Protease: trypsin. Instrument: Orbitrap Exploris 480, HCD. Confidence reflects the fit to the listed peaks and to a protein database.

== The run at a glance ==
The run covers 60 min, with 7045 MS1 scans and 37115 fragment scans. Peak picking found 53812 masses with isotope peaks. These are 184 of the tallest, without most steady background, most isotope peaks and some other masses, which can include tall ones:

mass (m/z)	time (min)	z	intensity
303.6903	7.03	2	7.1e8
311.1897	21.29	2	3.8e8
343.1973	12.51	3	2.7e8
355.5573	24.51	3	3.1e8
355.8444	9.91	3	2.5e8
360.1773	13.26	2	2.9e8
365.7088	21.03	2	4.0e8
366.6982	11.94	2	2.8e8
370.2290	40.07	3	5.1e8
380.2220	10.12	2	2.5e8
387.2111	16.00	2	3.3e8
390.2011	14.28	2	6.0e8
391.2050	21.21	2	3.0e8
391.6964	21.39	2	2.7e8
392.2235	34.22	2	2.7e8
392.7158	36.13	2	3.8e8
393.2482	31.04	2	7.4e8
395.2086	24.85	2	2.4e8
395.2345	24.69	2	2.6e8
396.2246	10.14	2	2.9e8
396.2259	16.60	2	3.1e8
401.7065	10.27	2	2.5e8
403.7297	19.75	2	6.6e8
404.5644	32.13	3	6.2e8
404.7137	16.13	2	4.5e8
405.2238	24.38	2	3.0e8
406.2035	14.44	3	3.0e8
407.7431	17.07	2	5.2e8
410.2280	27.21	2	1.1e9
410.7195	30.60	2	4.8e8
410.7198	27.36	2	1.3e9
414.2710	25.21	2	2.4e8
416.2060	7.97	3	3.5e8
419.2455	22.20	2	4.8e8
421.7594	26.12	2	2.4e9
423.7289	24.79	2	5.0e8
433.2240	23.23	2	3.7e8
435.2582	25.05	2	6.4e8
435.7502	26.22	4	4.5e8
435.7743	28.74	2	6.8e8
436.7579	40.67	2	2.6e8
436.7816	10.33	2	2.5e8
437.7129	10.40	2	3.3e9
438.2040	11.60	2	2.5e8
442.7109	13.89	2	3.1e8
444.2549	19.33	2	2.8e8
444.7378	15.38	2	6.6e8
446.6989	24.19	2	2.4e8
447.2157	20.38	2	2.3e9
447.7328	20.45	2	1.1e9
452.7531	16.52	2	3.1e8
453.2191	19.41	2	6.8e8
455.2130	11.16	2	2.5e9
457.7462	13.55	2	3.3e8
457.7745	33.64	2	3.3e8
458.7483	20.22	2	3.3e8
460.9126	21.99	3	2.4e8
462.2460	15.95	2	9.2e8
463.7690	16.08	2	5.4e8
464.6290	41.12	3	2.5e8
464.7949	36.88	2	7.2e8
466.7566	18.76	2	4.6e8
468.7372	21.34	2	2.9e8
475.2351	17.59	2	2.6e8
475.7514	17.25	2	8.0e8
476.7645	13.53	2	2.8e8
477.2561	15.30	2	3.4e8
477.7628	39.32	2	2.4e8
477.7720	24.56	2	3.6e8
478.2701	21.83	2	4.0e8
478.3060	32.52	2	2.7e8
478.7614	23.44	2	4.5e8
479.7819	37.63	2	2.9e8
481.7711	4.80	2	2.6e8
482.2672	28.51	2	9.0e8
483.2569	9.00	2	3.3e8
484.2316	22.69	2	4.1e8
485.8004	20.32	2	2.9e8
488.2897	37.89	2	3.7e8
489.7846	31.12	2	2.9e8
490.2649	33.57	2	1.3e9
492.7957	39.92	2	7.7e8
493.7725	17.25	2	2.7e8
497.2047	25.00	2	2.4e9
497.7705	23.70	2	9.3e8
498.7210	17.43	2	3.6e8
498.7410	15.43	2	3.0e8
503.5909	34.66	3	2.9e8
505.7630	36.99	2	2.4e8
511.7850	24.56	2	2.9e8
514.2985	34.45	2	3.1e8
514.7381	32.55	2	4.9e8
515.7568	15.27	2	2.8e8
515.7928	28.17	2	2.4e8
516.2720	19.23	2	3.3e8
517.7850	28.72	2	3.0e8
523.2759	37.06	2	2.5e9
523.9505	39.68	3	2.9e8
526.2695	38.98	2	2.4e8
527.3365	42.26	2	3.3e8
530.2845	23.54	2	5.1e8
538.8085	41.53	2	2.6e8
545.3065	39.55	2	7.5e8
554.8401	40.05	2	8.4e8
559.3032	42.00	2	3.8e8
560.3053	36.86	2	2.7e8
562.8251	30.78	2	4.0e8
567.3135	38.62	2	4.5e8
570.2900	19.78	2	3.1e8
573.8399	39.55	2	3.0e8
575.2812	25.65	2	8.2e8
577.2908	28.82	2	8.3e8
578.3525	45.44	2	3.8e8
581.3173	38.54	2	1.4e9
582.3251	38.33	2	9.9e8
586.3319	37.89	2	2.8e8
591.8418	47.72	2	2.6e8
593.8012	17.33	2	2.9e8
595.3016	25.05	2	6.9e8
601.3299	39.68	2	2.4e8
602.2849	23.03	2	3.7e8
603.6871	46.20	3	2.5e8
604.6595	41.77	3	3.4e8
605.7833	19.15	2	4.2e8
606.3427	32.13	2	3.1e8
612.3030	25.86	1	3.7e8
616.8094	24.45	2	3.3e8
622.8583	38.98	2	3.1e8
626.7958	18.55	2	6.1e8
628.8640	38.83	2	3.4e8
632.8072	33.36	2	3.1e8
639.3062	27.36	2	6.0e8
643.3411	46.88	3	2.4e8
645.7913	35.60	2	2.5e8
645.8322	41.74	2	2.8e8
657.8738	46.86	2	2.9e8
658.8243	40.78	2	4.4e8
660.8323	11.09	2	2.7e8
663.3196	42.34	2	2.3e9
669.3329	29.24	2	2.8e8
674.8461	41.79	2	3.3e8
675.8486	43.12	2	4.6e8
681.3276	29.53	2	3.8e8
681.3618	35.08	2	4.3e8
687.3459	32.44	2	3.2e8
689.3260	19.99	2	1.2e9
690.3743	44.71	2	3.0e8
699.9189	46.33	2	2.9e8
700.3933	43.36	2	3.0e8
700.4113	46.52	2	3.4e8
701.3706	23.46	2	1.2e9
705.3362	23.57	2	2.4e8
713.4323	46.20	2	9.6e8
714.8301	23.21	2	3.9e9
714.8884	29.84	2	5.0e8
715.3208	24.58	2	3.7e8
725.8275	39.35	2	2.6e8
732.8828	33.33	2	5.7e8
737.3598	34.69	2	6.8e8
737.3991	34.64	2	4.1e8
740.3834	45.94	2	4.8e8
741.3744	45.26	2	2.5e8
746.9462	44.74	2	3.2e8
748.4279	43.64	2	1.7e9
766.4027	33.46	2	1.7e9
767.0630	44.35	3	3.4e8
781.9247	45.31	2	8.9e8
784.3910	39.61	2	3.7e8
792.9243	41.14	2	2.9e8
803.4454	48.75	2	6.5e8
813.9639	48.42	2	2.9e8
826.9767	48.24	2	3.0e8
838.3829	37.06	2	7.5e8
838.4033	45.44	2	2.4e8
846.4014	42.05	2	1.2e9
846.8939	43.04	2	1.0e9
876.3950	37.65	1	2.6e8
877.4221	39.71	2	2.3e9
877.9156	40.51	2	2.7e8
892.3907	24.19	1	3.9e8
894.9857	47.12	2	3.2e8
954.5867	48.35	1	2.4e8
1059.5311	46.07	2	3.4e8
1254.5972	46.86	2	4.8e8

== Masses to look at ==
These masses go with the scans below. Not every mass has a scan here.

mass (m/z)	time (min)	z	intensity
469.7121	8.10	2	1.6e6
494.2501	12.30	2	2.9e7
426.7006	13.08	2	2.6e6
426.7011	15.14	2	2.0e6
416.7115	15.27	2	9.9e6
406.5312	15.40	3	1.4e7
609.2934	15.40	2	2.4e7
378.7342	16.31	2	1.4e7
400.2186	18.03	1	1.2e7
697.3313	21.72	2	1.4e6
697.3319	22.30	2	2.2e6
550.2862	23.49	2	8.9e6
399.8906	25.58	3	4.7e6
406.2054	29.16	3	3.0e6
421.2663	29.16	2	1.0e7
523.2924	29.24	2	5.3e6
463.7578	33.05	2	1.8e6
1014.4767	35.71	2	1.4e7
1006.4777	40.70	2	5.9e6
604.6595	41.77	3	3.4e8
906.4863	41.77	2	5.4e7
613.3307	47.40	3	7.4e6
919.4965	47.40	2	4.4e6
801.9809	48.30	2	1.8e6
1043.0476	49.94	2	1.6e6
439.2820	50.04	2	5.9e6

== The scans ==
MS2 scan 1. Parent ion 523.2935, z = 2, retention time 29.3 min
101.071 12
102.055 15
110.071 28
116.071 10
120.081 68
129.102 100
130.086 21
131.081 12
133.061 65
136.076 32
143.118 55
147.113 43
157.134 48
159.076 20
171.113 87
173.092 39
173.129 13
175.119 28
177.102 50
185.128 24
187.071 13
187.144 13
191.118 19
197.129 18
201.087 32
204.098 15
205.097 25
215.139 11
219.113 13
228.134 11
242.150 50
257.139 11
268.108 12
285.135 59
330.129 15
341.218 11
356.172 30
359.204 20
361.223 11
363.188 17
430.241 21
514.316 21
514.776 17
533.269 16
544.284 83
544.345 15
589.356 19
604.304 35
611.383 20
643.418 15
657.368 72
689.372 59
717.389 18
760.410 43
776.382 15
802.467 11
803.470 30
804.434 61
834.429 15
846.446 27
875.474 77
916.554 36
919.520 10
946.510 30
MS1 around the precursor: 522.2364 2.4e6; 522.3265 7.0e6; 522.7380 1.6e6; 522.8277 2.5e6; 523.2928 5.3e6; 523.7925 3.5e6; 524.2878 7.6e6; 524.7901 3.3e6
Fragment annotation: y1 +R 175.12, y3 +PS 359.20, y4 +A 430.24, y5 +N 544.28, y6 +I 657.37, y7 +F 804.43, y8 +A 875.47, y9 +A 946.51, b2 +VA 171.11, b3 +A 242.15, a2 143.12, prec-NH3^2 514.78, immonium F 120.08
Proposed sequence: VAAFINAPSR [0.99]

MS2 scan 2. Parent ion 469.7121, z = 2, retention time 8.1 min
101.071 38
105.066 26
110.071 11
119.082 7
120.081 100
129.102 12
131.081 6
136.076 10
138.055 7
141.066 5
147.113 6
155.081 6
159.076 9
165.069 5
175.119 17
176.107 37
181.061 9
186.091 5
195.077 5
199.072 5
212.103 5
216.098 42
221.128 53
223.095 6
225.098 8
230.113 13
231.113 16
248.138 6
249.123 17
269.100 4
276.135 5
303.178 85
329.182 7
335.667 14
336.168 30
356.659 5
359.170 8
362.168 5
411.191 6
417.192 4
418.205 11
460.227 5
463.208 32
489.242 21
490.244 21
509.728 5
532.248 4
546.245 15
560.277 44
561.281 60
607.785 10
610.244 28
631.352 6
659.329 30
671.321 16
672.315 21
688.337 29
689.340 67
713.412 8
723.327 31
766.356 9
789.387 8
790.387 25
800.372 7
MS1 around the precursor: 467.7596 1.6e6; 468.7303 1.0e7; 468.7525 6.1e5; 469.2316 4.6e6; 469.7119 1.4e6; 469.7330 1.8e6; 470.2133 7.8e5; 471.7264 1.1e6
Fragment annotation: y1 +R 175.12, y4 +GAC(+57.02) 463.21, y5 +M(+15.99) 610.24, y6 +L 723.33, y6^2 362.17, b2 +SQ 216.10, b3 +L 329.18, y5-CH4SO 546.25, y6-CH4SO 659.33, b2-NH3 199.07, immonium Q 101.07
Proposed sequence: SQLM(+15.99)GAC(+57.02)R [0.90]

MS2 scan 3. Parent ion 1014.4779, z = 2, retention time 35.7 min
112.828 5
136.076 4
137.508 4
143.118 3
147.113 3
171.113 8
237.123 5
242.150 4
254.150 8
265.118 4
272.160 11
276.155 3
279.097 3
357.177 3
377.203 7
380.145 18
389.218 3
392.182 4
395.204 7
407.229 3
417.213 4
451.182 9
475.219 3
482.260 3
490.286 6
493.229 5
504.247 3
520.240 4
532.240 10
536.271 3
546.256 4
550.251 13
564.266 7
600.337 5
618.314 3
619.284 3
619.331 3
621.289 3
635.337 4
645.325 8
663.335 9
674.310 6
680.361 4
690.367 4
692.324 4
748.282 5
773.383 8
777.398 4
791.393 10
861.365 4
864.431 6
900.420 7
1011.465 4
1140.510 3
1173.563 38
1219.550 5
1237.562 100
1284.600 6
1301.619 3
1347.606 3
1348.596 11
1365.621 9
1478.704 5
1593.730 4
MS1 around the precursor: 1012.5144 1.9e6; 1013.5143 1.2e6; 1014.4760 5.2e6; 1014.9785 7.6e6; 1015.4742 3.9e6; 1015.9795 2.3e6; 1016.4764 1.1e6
Fragment annotation: y1 +K 147.11, y2 +E 276.16, y3 +T 377.20, y4 +L 490.29, y5 +E 619.33, y6 +A 690.37, y7 +S 777.40, y8 +S 864.43, y9 +M(+15.99) 1011.47, y10 +E 1140.51, y11 +P 1237.56, y11^2 619.28, y12 +Q 1365.62, y13 +L 1478.70, y14 +D 1593.73, b2 +VA 171.11, b3 +T 272.16, b5 +YD 550.25, b6 +L 663.34, b7 +Q 791.39, y11-CH4SO 1173.56, y11-H2O 1219.55, y12-CH4SO 1301.62, y12-H2O 1347.61, y12-NH3 1348.60, y12-H2O^2 674.31, b3-H2O 254.15, b4-H2O 417.21, b5-H2O 532.24, b6-H2O 645.33, b7-H2O 773.38, a2 143.12, a6 635.34, TY-CO internal 237.12, LQ internal 242.15, TY internal 265.12, YD internal 279.10, DLQ internal 357.18, TYD internal 380.15, YDL internal 392.18, ATYD internal 451.18, TYDL internal 493.23, YDLQ internal 520.24, immonium Y 136.08
Proposed sequence: VATYDLQPEM(+15.99)SSAELTEK [0.99]

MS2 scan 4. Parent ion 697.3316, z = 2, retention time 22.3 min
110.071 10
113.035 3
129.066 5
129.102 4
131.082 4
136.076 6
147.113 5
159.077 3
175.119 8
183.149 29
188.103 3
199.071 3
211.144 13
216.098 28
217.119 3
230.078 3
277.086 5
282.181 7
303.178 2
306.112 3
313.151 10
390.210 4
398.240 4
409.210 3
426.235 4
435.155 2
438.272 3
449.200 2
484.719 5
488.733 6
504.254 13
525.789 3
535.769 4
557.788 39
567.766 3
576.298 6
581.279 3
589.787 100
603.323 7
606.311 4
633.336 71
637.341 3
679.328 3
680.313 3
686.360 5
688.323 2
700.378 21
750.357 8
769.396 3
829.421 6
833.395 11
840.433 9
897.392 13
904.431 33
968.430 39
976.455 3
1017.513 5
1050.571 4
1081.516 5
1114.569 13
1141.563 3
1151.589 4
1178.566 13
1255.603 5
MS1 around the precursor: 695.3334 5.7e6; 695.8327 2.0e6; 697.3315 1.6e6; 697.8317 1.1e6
Fragment annotation: y1 +R 175.12, y3 +GA 303.18, y4 +S 390.21, y5 +N 504.25, y6 +V 603.32, y7 +M(+15.99) 750.36, y8 +M(+15.99) 897.39, y8^2 449.20, y9 +A 968.43, y9^2 484.72, y10 +I 1081.52, y11 +P 1178.57, y11^2 589.79, b2 +TN 216.10, b3 +P 313.15, b4 +I 426.24, y7-CH4SO 686.36, y8-CH4SO 833.40, y9-CH4SO 904.43, y10-CH4SO 1017.51, y11-CH4SO 1114.57, y11-CH4SO^2 557.79, y11-NH3^2 581.28, b2-NH3 199.07, b4-NH3 409.21, a2 188.10, a4 398.24, prec-H2O^2 688.32, GA internal 129.07, PI-CO internal 183.15, PI internal 211.14, PIA internal 282.18
Proposed sequence: TNPIAM(+15.99)M(+15.99)VNSGAR [0.99]

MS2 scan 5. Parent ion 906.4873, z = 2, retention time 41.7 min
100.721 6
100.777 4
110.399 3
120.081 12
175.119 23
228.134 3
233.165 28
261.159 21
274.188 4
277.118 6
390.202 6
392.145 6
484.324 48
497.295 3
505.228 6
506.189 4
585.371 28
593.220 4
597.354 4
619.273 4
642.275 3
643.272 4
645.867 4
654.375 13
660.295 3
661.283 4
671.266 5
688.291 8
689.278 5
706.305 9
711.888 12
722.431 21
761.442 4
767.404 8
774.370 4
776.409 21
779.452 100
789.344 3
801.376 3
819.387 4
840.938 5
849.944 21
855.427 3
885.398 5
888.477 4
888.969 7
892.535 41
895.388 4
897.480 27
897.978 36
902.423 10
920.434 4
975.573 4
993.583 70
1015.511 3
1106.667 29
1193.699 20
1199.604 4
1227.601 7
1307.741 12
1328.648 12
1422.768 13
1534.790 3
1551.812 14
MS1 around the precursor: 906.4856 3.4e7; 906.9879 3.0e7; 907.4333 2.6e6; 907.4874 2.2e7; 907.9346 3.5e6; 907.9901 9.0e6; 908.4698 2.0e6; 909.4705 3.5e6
Fragment annotation: y1 +R 175.12, y2 +V 274.19, y4 +PL 484.32, y5 +T 585.37, y6 +H 722.43, y7 +G 779.45, y8 +I 892.54, y9 +T 993.58, y9^2 497.30, y10 +L 1106.67, y11 +S 1193.70, y11^2 597.35, y12 +N 1307.74, y12^2 654.38, y13 +D 1422.77, y13^2 711.89, y14 +E 1551.81, y14^2 776.41, y15^2 +F 849.94, b2 +IF 261.16, b3 +E 390.20, b4 +D 505.23, b5 +N 619.27, b6 +S 706.31, b7 +L 819.39, b8 +T 920.43, b11 +IGH 1227.60, b12 +T 1328.65, y7-H2O 761.44, y9-H2O 975.57, y12-NH3^2 645.87, y14-NH3 1534.79, y14-H2O^2 767.40, y15-H2O^2 840.94, b6-H2O 688.29, b6-NH3 689.28, b7-H2O 801.38, b8-H2O 902.42, b9-H2O 1015.51, a2 233.17, a11 1199.60, prec-H2O^2 897.48, prec-NH3^2 897.98, FE internal 277.12, FED internal 392.15, FEDN internal 506.19, immonium F 120.08
Proposed sequence: IFEDNSLTIGHTPLVR [0.99]

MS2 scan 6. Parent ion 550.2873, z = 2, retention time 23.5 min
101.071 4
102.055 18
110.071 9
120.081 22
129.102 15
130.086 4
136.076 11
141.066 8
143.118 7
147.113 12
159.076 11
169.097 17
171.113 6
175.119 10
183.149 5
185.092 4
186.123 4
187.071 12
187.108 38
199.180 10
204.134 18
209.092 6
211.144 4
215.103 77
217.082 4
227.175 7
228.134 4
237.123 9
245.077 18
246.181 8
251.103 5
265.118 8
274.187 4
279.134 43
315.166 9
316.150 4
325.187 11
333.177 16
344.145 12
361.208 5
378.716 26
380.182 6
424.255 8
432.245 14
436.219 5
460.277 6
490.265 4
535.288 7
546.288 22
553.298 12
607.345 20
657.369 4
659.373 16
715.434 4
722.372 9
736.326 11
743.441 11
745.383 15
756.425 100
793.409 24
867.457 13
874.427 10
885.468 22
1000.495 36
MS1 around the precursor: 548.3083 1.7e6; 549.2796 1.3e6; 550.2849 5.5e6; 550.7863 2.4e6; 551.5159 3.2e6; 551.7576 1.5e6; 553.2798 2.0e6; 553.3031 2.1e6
Fragment annotation: y1 +K 147.11, y2 +G 204.13, y3 +E 333.18, y4 +V 432.25, y5 +N 546.29, y6 +L 659.37, y7 +P 756.43, y7^2 378.72, y8 +E 885.47, y9 +D 1000.50, b2 +VD 215.10, b3 +E 344.15, y1-H2O 129.10, y1-NH3 130.09, y2-H2O 186.12, y3-H2O 315.17, y8-H2O 867.46, a2 187.11, a3 316.15, EG-CO internal 159.08, PL-CO internal 183.15, EG internal 187.07, PL internal 211.14, DE-CO internal 217.08, LN internal 228.13, DE internal 245.08, PLN internal 325.19, PLNV internal 424.26, PLNVE internal 553.30, immonium E 102.06
Proposed sequence: VDEPLNVEGK [0.99]

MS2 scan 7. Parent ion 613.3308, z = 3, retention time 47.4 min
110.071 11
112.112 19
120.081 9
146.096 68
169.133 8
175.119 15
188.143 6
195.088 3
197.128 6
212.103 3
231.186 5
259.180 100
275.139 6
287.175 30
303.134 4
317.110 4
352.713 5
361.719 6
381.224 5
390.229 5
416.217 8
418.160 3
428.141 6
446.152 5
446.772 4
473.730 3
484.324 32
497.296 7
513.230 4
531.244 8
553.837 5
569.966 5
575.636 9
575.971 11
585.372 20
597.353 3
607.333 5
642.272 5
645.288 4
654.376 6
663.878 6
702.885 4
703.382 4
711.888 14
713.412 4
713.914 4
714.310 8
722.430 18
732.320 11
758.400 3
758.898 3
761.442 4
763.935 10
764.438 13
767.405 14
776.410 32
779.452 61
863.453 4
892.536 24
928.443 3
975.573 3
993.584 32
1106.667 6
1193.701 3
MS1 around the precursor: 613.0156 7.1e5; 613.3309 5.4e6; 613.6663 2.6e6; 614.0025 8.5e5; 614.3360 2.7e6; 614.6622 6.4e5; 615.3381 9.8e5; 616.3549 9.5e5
Against scan 5, the neutral mass is about 26.01 Da heavier. Recurring here: that scan's y9, y9^2, y10, y11, y11^2, y12^2, y13^2 and y14^2. Shifted by that mass: scan 5's b2 to 287.18, b3 to 416.22, b4 to 531.24, b5 to 645.29, b6 to 732.32.
Fragment annotation: y1 +R 175.12, y4 +PLV 484.32, y5 +T 585.37, y6 +H 722.43, y6^2 361.72, y7 +G 779.45, y7^2 390.23, y8 +I 892.54, y8^2 446.77, y9 +T 993.58, y9^2 497.30, y10 +L 1106.67, y10^2 553.84, y11 +S 1193.70, y11^2 597.35, y12^2 +N 654.38, y13^2 +D 711.89, y14^2 +E 776.41, b2 +(+26.02)-IF 287.18, b3 +E 416.22, b4 +D 531.24, b5 +N 645.29, b6 +S 732.32, y6-H2O^2 352.71, y7-H2O 761.44, y7-H2O^2 381.22, y9-H2O 975.57, y13-H2O^2 702.89, y13-NH3^2 703.38, y14-H2O^2 767.41, b4-H2O 513.23, b6-H2O 714.31, b8-H2O 928.44, a1 112.11, a2 259.18, prec-H2O^3 607.33, GH internal 195.09, DNS internal 317.11, EDNS internal 446.15, immonium H 110.07, immonium F 120.08
Proposed sequence: (+26.02)-IFEDNSLTIGHTPLVR [0.80] or something unlisted [0.20]

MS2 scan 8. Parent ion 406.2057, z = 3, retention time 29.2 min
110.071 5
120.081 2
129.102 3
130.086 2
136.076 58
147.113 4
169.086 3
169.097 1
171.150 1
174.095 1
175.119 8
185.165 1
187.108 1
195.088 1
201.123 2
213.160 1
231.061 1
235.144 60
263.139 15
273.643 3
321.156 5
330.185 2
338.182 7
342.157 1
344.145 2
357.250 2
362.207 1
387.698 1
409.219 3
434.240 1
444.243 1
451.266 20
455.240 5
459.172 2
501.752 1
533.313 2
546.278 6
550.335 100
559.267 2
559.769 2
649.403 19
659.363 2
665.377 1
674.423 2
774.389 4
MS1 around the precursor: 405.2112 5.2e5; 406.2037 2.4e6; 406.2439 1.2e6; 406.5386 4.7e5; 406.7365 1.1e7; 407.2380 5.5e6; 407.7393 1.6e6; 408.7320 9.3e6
Fragment annotation: y1 +R 175.12, y2 +Y 338.18, y3 +A 409.22, y4 +H 546.28, y4^2 273.64, y5 +I 659.36, y5^2 330.19, y6 +D 774.39, y6^2 387.70, y7^2 +L 444.24, y8^2 +D 501.75, y9^2 +D 559.27, y2-NH3 321.16, a2 187.11, DDL internal 344.15, DDLD internal 459.17, immonium H 110.07, immonium Y 136.08, y9^2 13C 559.77
Proposed sequence: VDDLDIHAYR [0.90]
Looks chimeric with: HGFLPLK [z=2] - y1 147.11, b2 195.09, b3 342.16, y3 357.25, b4 455.24, b6 665.38, y6 674.42

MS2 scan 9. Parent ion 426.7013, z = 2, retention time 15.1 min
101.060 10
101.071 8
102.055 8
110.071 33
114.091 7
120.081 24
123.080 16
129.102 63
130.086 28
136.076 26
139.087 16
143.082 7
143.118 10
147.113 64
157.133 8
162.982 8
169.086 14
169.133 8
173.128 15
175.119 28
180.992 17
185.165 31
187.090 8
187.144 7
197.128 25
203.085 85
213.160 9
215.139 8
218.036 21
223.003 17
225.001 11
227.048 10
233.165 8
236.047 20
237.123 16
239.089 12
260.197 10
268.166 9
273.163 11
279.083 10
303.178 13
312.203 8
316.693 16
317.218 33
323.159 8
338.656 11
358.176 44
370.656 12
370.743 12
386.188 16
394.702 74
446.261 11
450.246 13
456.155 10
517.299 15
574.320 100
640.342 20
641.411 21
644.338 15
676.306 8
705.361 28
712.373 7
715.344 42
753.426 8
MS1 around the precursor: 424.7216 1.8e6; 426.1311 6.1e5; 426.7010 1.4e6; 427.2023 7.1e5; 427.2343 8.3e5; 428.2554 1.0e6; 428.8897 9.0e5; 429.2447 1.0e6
Fragment annotation: y1 +K 147.11, y2 +L 260.20, y3 +G 317.22, y4 +E 446.26, y5 +A 517.30, y6 +G 574.32, y7 +M 705.36, b2 +M(+15.99)M 279.08, y1-H2O 129.10, y1-NH3 130.09, prec-CH4SO^2 394.70, immonium E 102.06
Proposed sequence: M(+15.99)MGAEGLK [0.95]

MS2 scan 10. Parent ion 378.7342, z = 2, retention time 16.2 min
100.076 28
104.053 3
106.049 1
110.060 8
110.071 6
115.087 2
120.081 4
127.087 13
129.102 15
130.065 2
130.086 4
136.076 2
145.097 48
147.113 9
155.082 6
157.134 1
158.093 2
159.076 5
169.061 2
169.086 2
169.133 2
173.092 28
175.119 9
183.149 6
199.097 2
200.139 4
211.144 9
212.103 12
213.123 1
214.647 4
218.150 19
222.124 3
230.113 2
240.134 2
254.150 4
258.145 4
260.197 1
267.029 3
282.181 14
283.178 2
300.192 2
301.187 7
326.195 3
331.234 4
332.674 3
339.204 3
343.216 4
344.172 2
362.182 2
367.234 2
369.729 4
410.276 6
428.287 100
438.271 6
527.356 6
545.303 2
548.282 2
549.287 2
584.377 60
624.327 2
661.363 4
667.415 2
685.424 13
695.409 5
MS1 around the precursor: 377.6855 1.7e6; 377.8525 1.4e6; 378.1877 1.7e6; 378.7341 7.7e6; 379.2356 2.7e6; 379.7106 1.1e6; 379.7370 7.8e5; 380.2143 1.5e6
Fragment annotation: y1 +K 147.11, y2 +A 218.15, y3 +L 331.23, y4 +P 428.29, y4^2 214.65, y5 +V 527.36, y6 +G 584.38, y7 +T 685.42, y7^2 343.22, b2 +AT 173.09, b3 +G 230.11, y1-H2O 129.10, y1-NH3 130.09, y2-H2O 200.14, y4-H2O 410.28, y7-H2O 667.42, b2-H2O 155.08, b3-H2O 212.10, a2 145.10, prec-H2O^2 369.73, TG internal 159.08, PL-CO internal 183.15, PL internal 211.14, TGV-H2O internal 240.13, GVP internal 254.15, TGV internal 258.15, PLA internal 282.18, GVPL internal 367.23
Proposed sequence: ATGVPLAK [0.99]

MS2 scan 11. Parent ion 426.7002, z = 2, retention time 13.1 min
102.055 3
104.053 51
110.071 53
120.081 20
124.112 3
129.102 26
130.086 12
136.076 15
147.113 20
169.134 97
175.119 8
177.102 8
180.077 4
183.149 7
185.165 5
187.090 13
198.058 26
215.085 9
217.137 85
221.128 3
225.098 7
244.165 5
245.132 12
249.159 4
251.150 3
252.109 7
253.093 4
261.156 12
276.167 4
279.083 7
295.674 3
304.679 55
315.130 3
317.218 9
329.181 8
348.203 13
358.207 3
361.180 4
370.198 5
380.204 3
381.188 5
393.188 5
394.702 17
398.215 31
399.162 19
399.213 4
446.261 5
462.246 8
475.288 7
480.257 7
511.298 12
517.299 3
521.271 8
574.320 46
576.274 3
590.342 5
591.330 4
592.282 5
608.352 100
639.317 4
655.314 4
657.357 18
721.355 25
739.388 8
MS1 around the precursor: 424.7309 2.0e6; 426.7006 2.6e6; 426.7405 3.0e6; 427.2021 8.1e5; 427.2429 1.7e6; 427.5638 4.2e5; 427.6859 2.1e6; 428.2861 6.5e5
The same precursor as scan 9, but 2 min earlier. A modification may sit on another residue here, which would move the fragments between the two sites. The peaks in common include that scan's b2, y1, y3, y4, y5 and y6.
Fragment annotation: y1 +K 147.11, y3 +GL 317.22, y4 +E 446.26, y5 +A 517.30, y6 +G 574.32, y7 +M(+15.99) 721.36, y7^2 361.18, b2 +MM(+15.99) 279.08, y1-H2O 129.10, y1-NH3 130.09, y7-CH4SO 657.36, y7-CH4SO^2 329.18, b2-CH4SO 215.09, prec-CH4SO^2 394.70, immonium E 102.06, immonium M 104.05
Proposed sequence: MM(+15.99)GAEGLK [0.99]

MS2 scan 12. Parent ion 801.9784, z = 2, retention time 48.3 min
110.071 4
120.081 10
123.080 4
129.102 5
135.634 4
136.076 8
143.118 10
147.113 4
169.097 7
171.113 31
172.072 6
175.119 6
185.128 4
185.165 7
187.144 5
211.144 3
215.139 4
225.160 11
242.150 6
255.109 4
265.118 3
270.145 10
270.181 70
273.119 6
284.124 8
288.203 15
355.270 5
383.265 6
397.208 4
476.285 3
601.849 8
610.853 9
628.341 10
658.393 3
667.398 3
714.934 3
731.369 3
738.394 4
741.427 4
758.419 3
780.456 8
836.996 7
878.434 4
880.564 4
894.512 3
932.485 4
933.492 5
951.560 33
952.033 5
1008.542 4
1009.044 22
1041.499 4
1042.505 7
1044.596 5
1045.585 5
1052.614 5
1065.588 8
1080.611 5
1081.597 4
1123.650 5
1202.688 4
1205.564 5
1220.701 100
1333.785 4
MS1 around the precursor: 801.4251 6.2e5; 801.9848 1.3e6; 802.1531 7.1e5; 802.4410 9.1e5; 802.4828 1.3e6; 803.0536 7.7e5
Fragment annotation: y1 +R 175.12, y2 +L 288.20, y6 628.34, y7 +L 741.43, y9 +PL 951.56, y9^2 476.29, y10 +T 1052.61, y11 +A 1123.65, y12 +P 1220.70, y12^2 610.85, y13 +I 1333.79, y13^2 667.40, b2 +AV 171.11, b3 +V 270.18, b4 +I 383.27, y12-H2O 1202.69, y12-H2O^2 601.85, y13-H2O^2 658.39, a2 143.12, a4 355.27, PA internal 169.10, IP internal 211.14, PAT internal 270.15, PAD internal 284.12, PADL internal 397.21
Proposed sequence: AVVIPATPLLGPADLR [0.99]

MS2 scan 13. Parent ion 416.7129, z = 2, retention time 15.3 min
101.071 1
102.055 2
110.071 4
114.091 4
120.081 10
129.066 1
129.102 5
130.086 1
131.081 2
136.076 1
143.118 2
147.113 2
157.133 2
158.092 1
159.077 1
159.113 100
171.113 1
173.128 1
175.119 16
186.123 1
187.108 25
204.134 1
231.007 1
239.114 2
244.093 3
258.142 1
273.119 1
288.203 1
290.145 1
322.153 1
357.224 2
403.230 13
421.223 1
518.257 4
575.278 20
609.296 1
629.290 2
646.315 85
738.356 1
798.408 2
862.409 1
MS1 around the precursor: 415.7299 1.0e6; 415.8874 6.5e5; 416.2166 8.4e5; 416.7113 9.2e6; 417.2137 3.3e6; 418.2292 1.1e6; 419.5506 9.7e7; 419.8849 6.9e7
Fragment annotation: y1 +R 175.12, y2 +D 290.15, y3 +L 403.23, y4 +D 518.26, y5 +G 575.28, y6 +A 646.32, b2 +SV 187.11, b3 +A 258.14, y1-NH3 158.09, y2-NH3 273.12, y6-NH3 629.29, a2 159.11, AG-CO internal 101.07, AG internal 129.07, VA-CO internal 143.12, VA internal 171.11, AGD internal 244.09
Proposed sequence: SVAGDLDR [0.99]

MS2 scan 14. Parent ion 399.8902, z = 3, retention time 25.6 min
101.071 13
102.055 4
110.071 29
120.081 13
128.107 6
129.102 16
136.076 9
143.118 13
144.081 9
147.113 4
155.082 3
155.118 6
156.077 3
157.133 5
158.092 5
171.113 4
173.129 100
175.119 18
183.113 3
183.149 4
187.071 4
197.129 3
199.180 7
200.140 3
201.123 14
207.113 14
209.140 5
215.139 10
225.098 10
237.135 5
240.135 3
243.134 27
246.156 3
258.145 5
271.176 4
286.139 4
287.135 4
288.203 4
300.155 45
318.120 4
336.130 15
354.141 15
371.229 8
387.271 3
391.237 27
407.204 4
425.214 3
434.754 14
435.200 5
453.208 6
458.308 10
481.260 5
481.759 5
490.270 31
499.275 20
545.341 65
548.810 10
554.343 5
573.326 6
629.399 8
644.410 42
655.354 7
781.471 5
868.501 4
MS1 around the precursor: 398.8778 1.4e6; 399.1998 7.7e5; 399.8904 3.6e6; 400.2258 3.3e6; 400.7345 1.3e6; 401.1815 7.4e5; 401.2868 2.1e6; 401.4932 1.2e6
Fragment annotation: y1 +R 175.12, y2 +L 288.20, y3 +V 387.27, y4 +A 458.31, y5 +S 545.34, y6 +V 644.41, y7 +H 781.47, y7^2 391.24, y8 +S 868.50, y8^2 434.75, y9^2 +E 499.28, y10^2 +V 548.81, b2 +TV 201.12, y1-NH3 158.09, y2-NH3 271.18, y9-H2O^2 490.27, b2-H2O 183.11, a2 173.13, AV-CO internal 143.12, AV internal 171.11, HV-CO internal 209.14, SH internal 225.10, HV internal 237.14, VSA-H2O internal 240.14, VSA internal 258.15, ESH-H2O internal 336.13, ESH internal 354.14, SAVL internal 371.23, VESH internal 453.21, immonium E 102.06, immonium H 110.07
Proposed sequence: TVESHVSAVLR [0.99]

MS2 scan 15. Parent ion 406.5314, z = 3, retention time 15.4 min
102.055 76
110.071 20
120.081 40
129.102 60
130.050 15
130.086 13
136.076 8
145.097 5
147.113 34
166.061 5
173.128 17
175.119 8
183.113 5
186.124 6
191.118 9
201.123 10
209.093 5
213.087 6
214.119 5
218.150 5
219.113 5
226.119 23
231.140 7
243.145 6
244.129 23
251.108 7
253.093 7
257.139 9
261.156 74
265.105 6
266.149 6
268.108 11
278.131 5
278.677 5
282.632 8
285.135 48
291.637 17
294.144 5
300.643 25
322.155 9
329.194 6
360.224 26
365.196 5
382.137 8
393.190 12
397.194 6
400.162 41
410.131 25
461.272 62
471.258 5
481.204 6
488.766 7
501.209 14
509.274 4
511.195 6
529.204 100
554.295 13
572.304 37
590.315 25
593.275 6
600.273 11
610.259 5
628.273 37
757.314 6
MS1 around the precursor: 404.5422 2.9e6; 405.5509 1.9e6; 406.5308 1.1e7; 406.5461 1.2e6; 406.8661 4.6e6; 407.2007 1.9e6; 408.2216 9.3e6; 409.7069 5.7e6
Fragment annotation: y1 +K 147.11, y2 +N 261.16, y3 +V 360.22, y4 +T 461.27, y4^2 231.14, y5 +E 590.32, b2 +FH 285.14, b3 +D 400.16, b4 +E 529.20, b4^2 265.11, b5 +V 628.27, b6 +E 757.31, y1-H2O 129.10, y1-NH3 130.09, y2-H2O 243.15, y2-NH3 244.13, y5-H2O 572.30, b4-H2O 511.20, b5-H2O 610.26, a2 257.14, a4 501.21, TV-CO internal 173.13, TV-H2O internal 183.11, VN-CO internal 186.12, TV internal 201.12, VN internal 214.12, HD internal 253.09, HDE internal 382.14, HDEV internal 481.20, immonium E 102.06, immonium H 110.07, immonium F 120.08
Proposed sequence: FHDEVETVNK [0.99]

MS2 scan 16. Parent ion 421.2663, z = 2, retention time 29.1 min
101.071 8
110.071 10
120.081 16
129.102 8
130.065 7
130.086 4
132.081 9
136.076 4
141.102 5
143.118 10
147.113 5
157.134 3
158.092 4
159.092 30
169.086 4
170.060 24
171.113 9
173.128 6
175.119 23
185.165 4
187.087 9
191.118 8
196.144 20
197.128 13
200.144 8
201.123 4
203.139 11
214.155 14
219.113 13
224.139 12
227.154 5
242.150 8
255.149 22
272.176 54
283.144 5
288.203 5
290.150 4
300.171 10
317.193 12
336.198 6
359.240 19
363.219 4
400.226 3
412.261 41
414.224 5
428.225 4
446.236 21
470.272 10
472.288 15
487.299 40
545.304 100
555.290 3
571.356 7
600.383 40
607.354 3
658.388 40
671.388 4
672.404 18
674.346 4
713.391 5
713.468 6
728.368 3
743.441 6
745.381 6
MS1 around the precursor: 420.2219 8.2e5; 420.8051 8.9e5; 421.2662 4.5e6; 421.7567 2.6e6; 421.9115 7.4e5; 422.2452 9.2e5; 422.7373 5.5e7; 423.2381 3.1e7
Fragment annotation: y1 +R 175.12, y2 +L 288.20, y3 +A 359.24, y4 +Q 487.30, y5 +I 600.38, y6 +L 713.47, b2 +QL 242.15, y1-NH3 158.09, y4-NH3 470.27, b2-H2O 224.14, a1 101.07, a2 214.16, prec-H2O^2 412.26
Proposed sequence: QLIQALR [0.98]

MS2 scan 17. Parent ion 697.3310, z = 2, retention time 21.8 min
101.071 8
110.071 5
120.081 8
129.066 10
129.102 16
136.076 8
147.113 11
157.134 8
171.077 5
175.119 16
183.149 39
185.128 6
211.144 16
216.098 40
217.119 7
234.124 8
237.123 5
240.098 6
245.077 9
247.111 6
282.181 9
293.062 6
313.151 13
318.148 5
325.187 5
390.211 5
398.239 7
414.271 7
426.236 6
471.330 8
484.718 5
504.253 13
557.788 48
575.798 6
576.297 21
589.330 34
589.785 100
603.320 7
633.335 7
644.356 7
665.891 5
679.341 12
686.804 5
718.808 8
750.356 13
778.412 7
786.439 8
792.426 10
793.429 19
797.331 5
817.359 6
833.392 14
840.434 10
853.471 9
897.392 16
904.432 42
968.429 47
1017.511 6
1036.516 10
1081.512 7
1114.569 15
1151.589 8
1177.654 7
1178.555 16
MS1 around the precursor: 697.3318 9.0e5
The same precursor as scan 4. Shared peaks include scan 4's y6, y7, y8, y9, y9^2, y10, y11 and y11^2.
Fragment annotation: y1 +R 175.12, y4 +SGA 390.21, y5 +N 504.25, y6 +V 603.32, y7 +M(+15.99) 750.36, y8 +M(+15.99) 897.39, y9 +A 968.43, y9^2 484.72, y10 +I 1081.51, y11 +P 1178.56, y11^2 589.79, b2 +TN 216.10, b3 +P 313.15, b4 +I 426.24, y8-CH4SO 833.39, y9-CH4SO 904.43, y10-CH4SO 1017.51, y11-CH4SO 1114.57, y11-CH4SO^2 557.79, a4 398.24, PIA internal 282.18, NPI internal 325.19
Proposed sequence: TNPIAM(+15.99)M(+15.99)VNSGAR [0.99]

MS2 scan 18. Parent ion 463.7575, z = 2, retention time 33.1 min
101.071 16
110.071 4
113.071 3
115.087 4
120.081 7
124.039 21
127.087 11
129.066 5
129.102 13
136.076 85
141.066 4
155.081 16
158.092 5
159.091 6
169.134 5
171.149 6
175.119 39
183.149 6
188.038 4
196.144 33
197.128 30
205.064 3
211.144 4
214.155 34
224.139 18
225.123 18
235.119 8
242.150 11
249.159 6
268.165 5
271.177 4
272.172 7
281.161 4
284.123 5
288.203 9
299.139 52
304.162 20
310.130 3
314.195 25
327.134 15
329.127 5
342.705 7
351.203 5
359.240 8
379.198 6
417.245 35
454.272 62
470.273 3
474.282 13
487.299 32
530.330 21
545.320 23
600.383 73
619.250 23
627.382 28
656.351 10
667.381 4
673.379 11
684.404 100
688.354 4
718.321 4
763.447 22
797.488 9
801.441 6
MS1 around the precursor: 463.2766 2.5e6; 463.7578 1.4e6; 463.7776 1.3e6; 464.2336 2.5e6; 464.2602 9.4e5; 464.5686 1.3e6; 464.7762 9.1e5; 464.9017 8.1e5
Fragment annotation: y1 +R 175.12, y2 +L 288.20, y3 +A 359.24, y4 +Q 487.30, y5 +I 600.38, y6 +Y 763.45, b2 +YY 327.13, y1-NH3 158.09, y2-NH3 271.18, y4-NH3 470.27, a2 299.14, immonium Q 101.07, immonium Y 136.08
Proposed sequence: YYIQALR [0.99]
Looks chimeric with: QLGPLLER [z=2] - b2 242.15, y2 304.16, y3 417.25, y4 530.33, y5 627.38, y6 684.40, y7 797.49

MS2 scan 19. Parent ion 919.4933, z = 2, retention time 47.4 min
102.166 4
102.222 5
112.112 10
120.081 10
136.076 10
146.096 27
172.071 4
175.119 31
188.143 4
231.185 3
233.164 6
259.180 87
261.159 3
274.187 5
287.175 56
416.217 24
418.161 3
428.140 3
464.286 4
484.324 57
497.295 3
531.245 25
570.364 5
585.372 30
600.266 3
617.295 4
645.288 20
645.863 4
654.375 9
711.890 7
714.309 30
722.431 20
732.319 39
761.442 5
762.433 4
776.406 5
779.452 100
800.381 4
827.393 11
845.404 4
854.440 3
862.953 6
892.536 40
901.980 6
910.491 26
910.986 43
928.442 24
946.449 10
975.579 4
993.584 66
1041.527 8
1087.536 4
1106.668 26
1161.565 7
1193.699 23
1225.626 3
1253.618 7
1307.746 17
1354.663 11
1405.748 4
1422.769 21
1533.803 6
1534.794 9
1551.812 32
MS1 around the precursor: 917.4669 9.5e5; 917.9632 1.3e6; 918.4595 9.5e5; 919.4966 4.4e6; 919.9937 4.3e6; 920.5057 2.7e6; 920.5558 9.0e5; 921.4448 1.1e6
Fragment annotation: y1 +R 175.12, y2 +V 274.19, y4 +PL 484.32, y5 +T 585.37, y6 +H 722.43, y7 +G 779.45, y8 +I 892.54, y9 +T 993.58, y9^2 497.30, y10 +L 1106.67, y11 +S 1193.70, y12 +N 1307.75, y12^2 654.38, y13 +D 1422.77, y13^2 711.89, y14 +E 1551.81, y14^2 776.41, b2 +(+26.02)-IF 287.18, b3 +E 416.22, b4 +D 531.25, b5 +N 645.29, b6 +S 732.32, b7 +L 845.40, b8 +T 946.45, b11 +IGH 1253.62, b12 +T 1354.66, y7-H2O 761.44, y7-NH3 762.43, y9-H2O 975.58, y12-NH3^2 645.86, y13-NH3 1405.75, y14-H2O 1533.80, y14-NH3 1534.79, b6-H2O 714.31, b7-H2O 827.39, b8-H2O 928.44, b9-H2O 1041.53, a1 112.11, a2 259.18, a5 617.30, a11 1225.63, prec-H2O^2 910.49, prec-NH3^2 910.99, immonium F 120.08
Proposed sequence: (+26.02)-IFEDNSLTIGHTPLVR [0.45] or something unlisted [0.55]

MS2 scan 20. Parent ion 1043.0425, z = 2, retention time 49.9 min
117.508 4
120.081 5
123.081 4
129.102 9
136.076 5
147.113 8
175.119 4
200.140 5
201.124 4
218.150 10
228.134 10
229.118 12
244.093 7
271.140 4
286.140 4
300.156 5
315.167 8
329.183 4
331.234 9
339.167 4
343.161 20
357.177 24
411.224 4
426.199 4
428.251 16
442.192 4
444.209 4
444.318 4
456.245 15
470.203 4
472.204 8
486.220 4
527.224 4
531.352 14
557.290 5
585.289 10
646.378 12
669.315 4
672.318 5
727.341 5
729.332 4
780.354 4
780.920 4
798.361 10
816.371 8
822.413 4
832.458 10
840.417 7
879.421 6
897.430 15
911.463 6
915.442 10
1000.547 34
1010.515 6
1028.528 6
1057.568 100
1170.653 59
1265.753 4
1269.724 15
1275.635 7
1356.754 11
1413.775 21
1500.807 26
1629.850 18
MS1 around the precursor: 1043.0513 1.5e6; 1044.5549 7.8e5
Fragment annotation: y1 +K 147.11, y2 +A 218.15, y3 +L 331.23, y4 +L 444.32, y5 +S 531.35, y6 +D 646.38, y7 +W 832.46, y9 +PA 1000.55, y10 +G 1057.57, y11 +I 1170.65, y12 +V 1269.72, y13 +S 1356.75, y14 +G 1413.78, y15 +S 1500.81, y16 +E 1629.85, b2 +LD 229.12, b3 +A 300.16, b4 +G 357.18, b5 +V 456.25, b6 +E 585.29, b7 +S 672.32, b9 +GS 816.37, b10 +V 915.44, b11 +I 1028.53, y1-H2O 129.10, y2-H2O 200.14, b4-H2O 339.17, b9-H2O 798.36, b10-H2O 897.43, b11-H2O 1010.52, a2 201.12, a4 329.18, a5 428.25, a6 557.29, AGV internal 228.13, DAG internal 244.09, GVE internal 286.14, DAGV internal 343.16, PAWD internal 470.20
Proposed sequence: LDAGVESGSVIGPAWDSLLAK [0.99]

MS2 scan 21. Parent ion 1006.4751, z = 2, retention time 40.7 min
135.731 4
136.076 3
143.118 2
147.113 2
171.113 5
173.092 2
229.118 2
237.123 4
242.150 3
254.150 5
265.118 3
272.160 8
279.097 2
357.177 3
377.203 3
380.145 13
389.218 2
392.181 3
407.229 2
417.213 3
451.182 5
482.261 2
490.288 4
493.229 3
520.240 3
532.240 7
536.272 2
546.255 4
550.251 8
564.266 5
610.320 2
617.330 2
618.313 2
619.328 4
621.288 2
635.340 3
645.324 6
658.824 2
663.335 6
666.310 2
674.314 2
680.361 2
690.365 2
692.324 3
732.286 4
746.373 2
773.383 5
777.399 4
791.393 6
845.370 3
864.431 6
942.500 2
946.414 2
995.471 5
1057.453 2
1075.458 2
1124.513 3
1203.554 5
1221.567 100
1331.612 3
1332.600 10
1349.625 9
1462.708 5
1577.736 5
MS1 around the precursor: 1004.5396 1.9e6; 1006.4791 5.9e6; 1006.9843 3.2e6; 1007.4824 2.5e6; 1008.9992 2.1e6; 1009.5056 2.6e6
Against scan 3, this peptide measures about 16.01 Da lighter. The peaks in common include that scan's b7, y1, y3, y4, y5, y6, y7 and y8. Moved by the same mass: that scan's y9 to 995.47, y10 to 1124.51, y11 to 1221.57, y12 to 1349.63, y13 to 1462.71.
Fragment annotation: y1 +K 147.11, y3 +TE 377.20, y4 +L 490.29, y5 +E 619.33, y6 +A 690.37, y7 +S 777.40, y8 +S 864.43, y9 +M 995.47, y10 +E 1124.51, y11 +P 1221.57, y12 +Q 1349.63, y13 +L 1462.71, y14 +D 1577.74, b2 +VA 171.11, b3 +T 272.16, b5 +YD 550.25, b6 +L 663.34, b7 +Q 791.39, y11-H2O 1203.55, y12-H2O 1331.61, y12-NH3 1332.60, y12-H2O^2 666.31, b3-H2O 254.15, b4-H2O 417.21, b5-H2O 532.24, b6-H2O 645.32, b7-H2O 773.38, a2 143.12, a6 635.34, AT internal 173.09, DL internal 229.12, TY-CO internal 237.12, LQ internal 242.15, TY internal 265.12, YD internal 279.10, DLQ internal 357.18, TYD internal 380.15, YDL internal 392.18, ATYD internal 451.18, TYDL internal 493.23, YDLQ internal 520.24, immonium Y 136.08
Proposed sequence: VATYDLQPEMSSAELTEK [0.99]

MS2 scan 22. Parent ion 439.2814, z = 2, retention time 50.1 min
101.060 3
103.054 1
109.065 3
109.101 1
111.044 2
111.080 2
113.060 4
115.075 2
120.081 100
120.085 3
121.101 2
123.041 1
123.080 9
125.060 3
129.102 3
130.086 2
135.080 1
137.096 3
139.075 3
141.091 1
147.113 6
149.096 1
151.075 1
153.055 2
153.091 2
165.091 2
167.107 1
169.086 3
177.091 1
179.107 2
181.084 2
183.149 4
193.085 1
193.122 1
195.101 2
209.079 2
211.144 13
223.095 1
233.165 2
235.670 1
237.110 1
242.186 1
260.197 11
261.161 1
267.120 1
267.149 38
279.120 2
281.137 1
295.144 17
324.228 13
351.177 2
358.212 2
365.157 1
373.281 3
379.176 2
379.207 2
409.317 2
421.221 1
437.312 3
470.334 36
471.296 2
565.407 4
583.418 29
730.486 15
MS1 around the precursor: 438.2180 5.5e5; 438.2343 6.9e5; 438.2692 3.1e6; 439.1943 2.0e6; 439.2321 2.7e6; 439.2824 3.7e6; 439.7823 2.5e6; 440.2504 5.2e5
Fragment annotation: y1 +K 147.11, y2 +L 260.20, y3 +L 373.28, y4 +P 470.33, y4^2 235.67, y5 +L 583.42, y6 +F 730.49, b2 +FF 295.14, y1-H2O 129.10, y1-NH3 130.09, y2-H2O 242.19, a2 267.15, LP-CO internal 183.15, LP internal 211.14, FL-CO internal 233.17, FL internal 261.16, LPL internal 324.23, FLP internal 358.21, LPLL internal 437.31, FLPL internal 471.30, immonium F 120.08
Proposed sequence: FFLPLLK [0.99]

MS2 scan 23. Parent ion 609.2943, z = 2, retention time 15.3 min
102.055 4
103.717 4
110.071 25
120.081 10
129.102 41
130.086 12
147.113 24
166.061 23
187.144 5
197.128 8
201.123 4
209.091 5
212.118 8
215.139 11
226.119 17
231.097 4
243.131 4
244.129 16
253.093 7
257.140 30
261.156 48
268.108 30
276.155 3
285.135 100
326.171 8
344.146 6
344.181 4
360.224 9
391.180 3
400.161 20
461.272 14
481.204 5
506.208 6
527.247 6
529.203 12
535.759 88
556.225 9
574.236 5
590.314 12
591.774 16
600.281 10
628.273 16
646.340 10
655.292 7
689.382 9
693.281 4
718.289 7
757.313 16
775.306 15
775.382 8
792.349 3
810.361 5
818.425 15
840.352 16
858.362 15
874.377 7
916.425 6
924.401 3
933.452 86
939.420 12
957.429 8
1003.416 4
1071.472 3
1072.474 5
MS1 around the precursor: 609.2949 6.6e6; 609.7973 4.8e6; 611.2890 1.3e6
Same neutral mass as scan 15, at another charge and at about the same time. Shared peaks include scan 15's b4, b5, b6, y1, y2, y3, y4 and y5.
Fragment annotation: y1 +K 147.11, y2 +N 261.16, y3 +V 360.22, y4 +T 461.27, y5 +E 590.31, y6 +V 689.38, y7 +E 818.43, y8 +D 933.45, y9^2 +H 535.76, b2 +FH 285.14, b3 +D 400.16, b4 +E 529.20, b5 +V 628.27, b6 +E 757.31, b7 +T 858.36, b8 +V 957.43, b9 +N 1071.47, y1-H2O 129.10, y1-NH3 130.09, y2-NH3 244.13, y8-NH3 916.43, y9-NH3^2 527.25, b7-H2O 840.35, b8-H2O 939.42, a2 257.14, a5 600.28, TV internal 201.12, ET internal 231.10, HD internal 253.09, DEV internal 344.15, HDEV internal 481.20, immonium E 102.06, immonium H 110.07, immonium F 120.08
Proposed sequence: FHDEVETVNK [0.99]

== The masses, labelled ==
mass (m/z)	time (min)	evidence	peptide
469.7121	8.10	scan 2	SQLM(+15.99)GAC(+57.02)R
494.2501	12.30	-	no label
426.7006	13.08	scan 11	MM(+15.99)GAEGLK
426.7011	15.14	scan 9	M(+15.99)MGAEGLK
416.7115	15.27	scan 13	SVAGDLDR
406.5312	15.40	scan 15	FHDEVETVNK
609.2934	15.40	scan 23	FHDEVETVNK
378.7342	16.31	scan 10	ATGVPLAK
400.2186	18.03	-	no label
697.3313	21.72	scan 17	TNPIAM(+15.99)M(+15.99)VNSGAR
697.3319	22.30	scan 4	TNPIAM(+15.99)M(+15.99)VNSGAR
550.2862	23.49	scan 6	VDEPLNVEGK
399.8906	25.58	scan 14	TVESHVSAVLR
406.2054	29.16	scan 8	VDDLDIHAYR
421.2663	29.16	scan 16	QLIQALR
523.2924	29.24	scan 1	VAAFINAPSR
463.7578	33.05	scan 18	YYIQALR
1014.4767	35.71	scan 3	VATYDLQPEM(+15.99)SSAELTEK
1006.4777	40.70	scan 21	VATYDLQPEMSSAELTEK
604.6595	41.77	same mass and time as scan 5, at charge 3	IFEDNSLTIGHTPLVR
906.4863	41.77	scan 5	IFEDNSLTIGHTPLVR
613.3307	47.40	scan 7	(+26.02)-IFEDNSLTIGHTPLVR (uncertain)
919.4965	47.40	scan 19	(+26.02)-IFEDNSLTIGHTPLVR (only a guess)
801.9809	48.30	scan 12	AVVIPATPLLGPADLR
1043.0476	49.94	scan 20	LDAGVESGSVIGPAWDSLLAK
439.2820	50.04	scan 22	FFLPLLK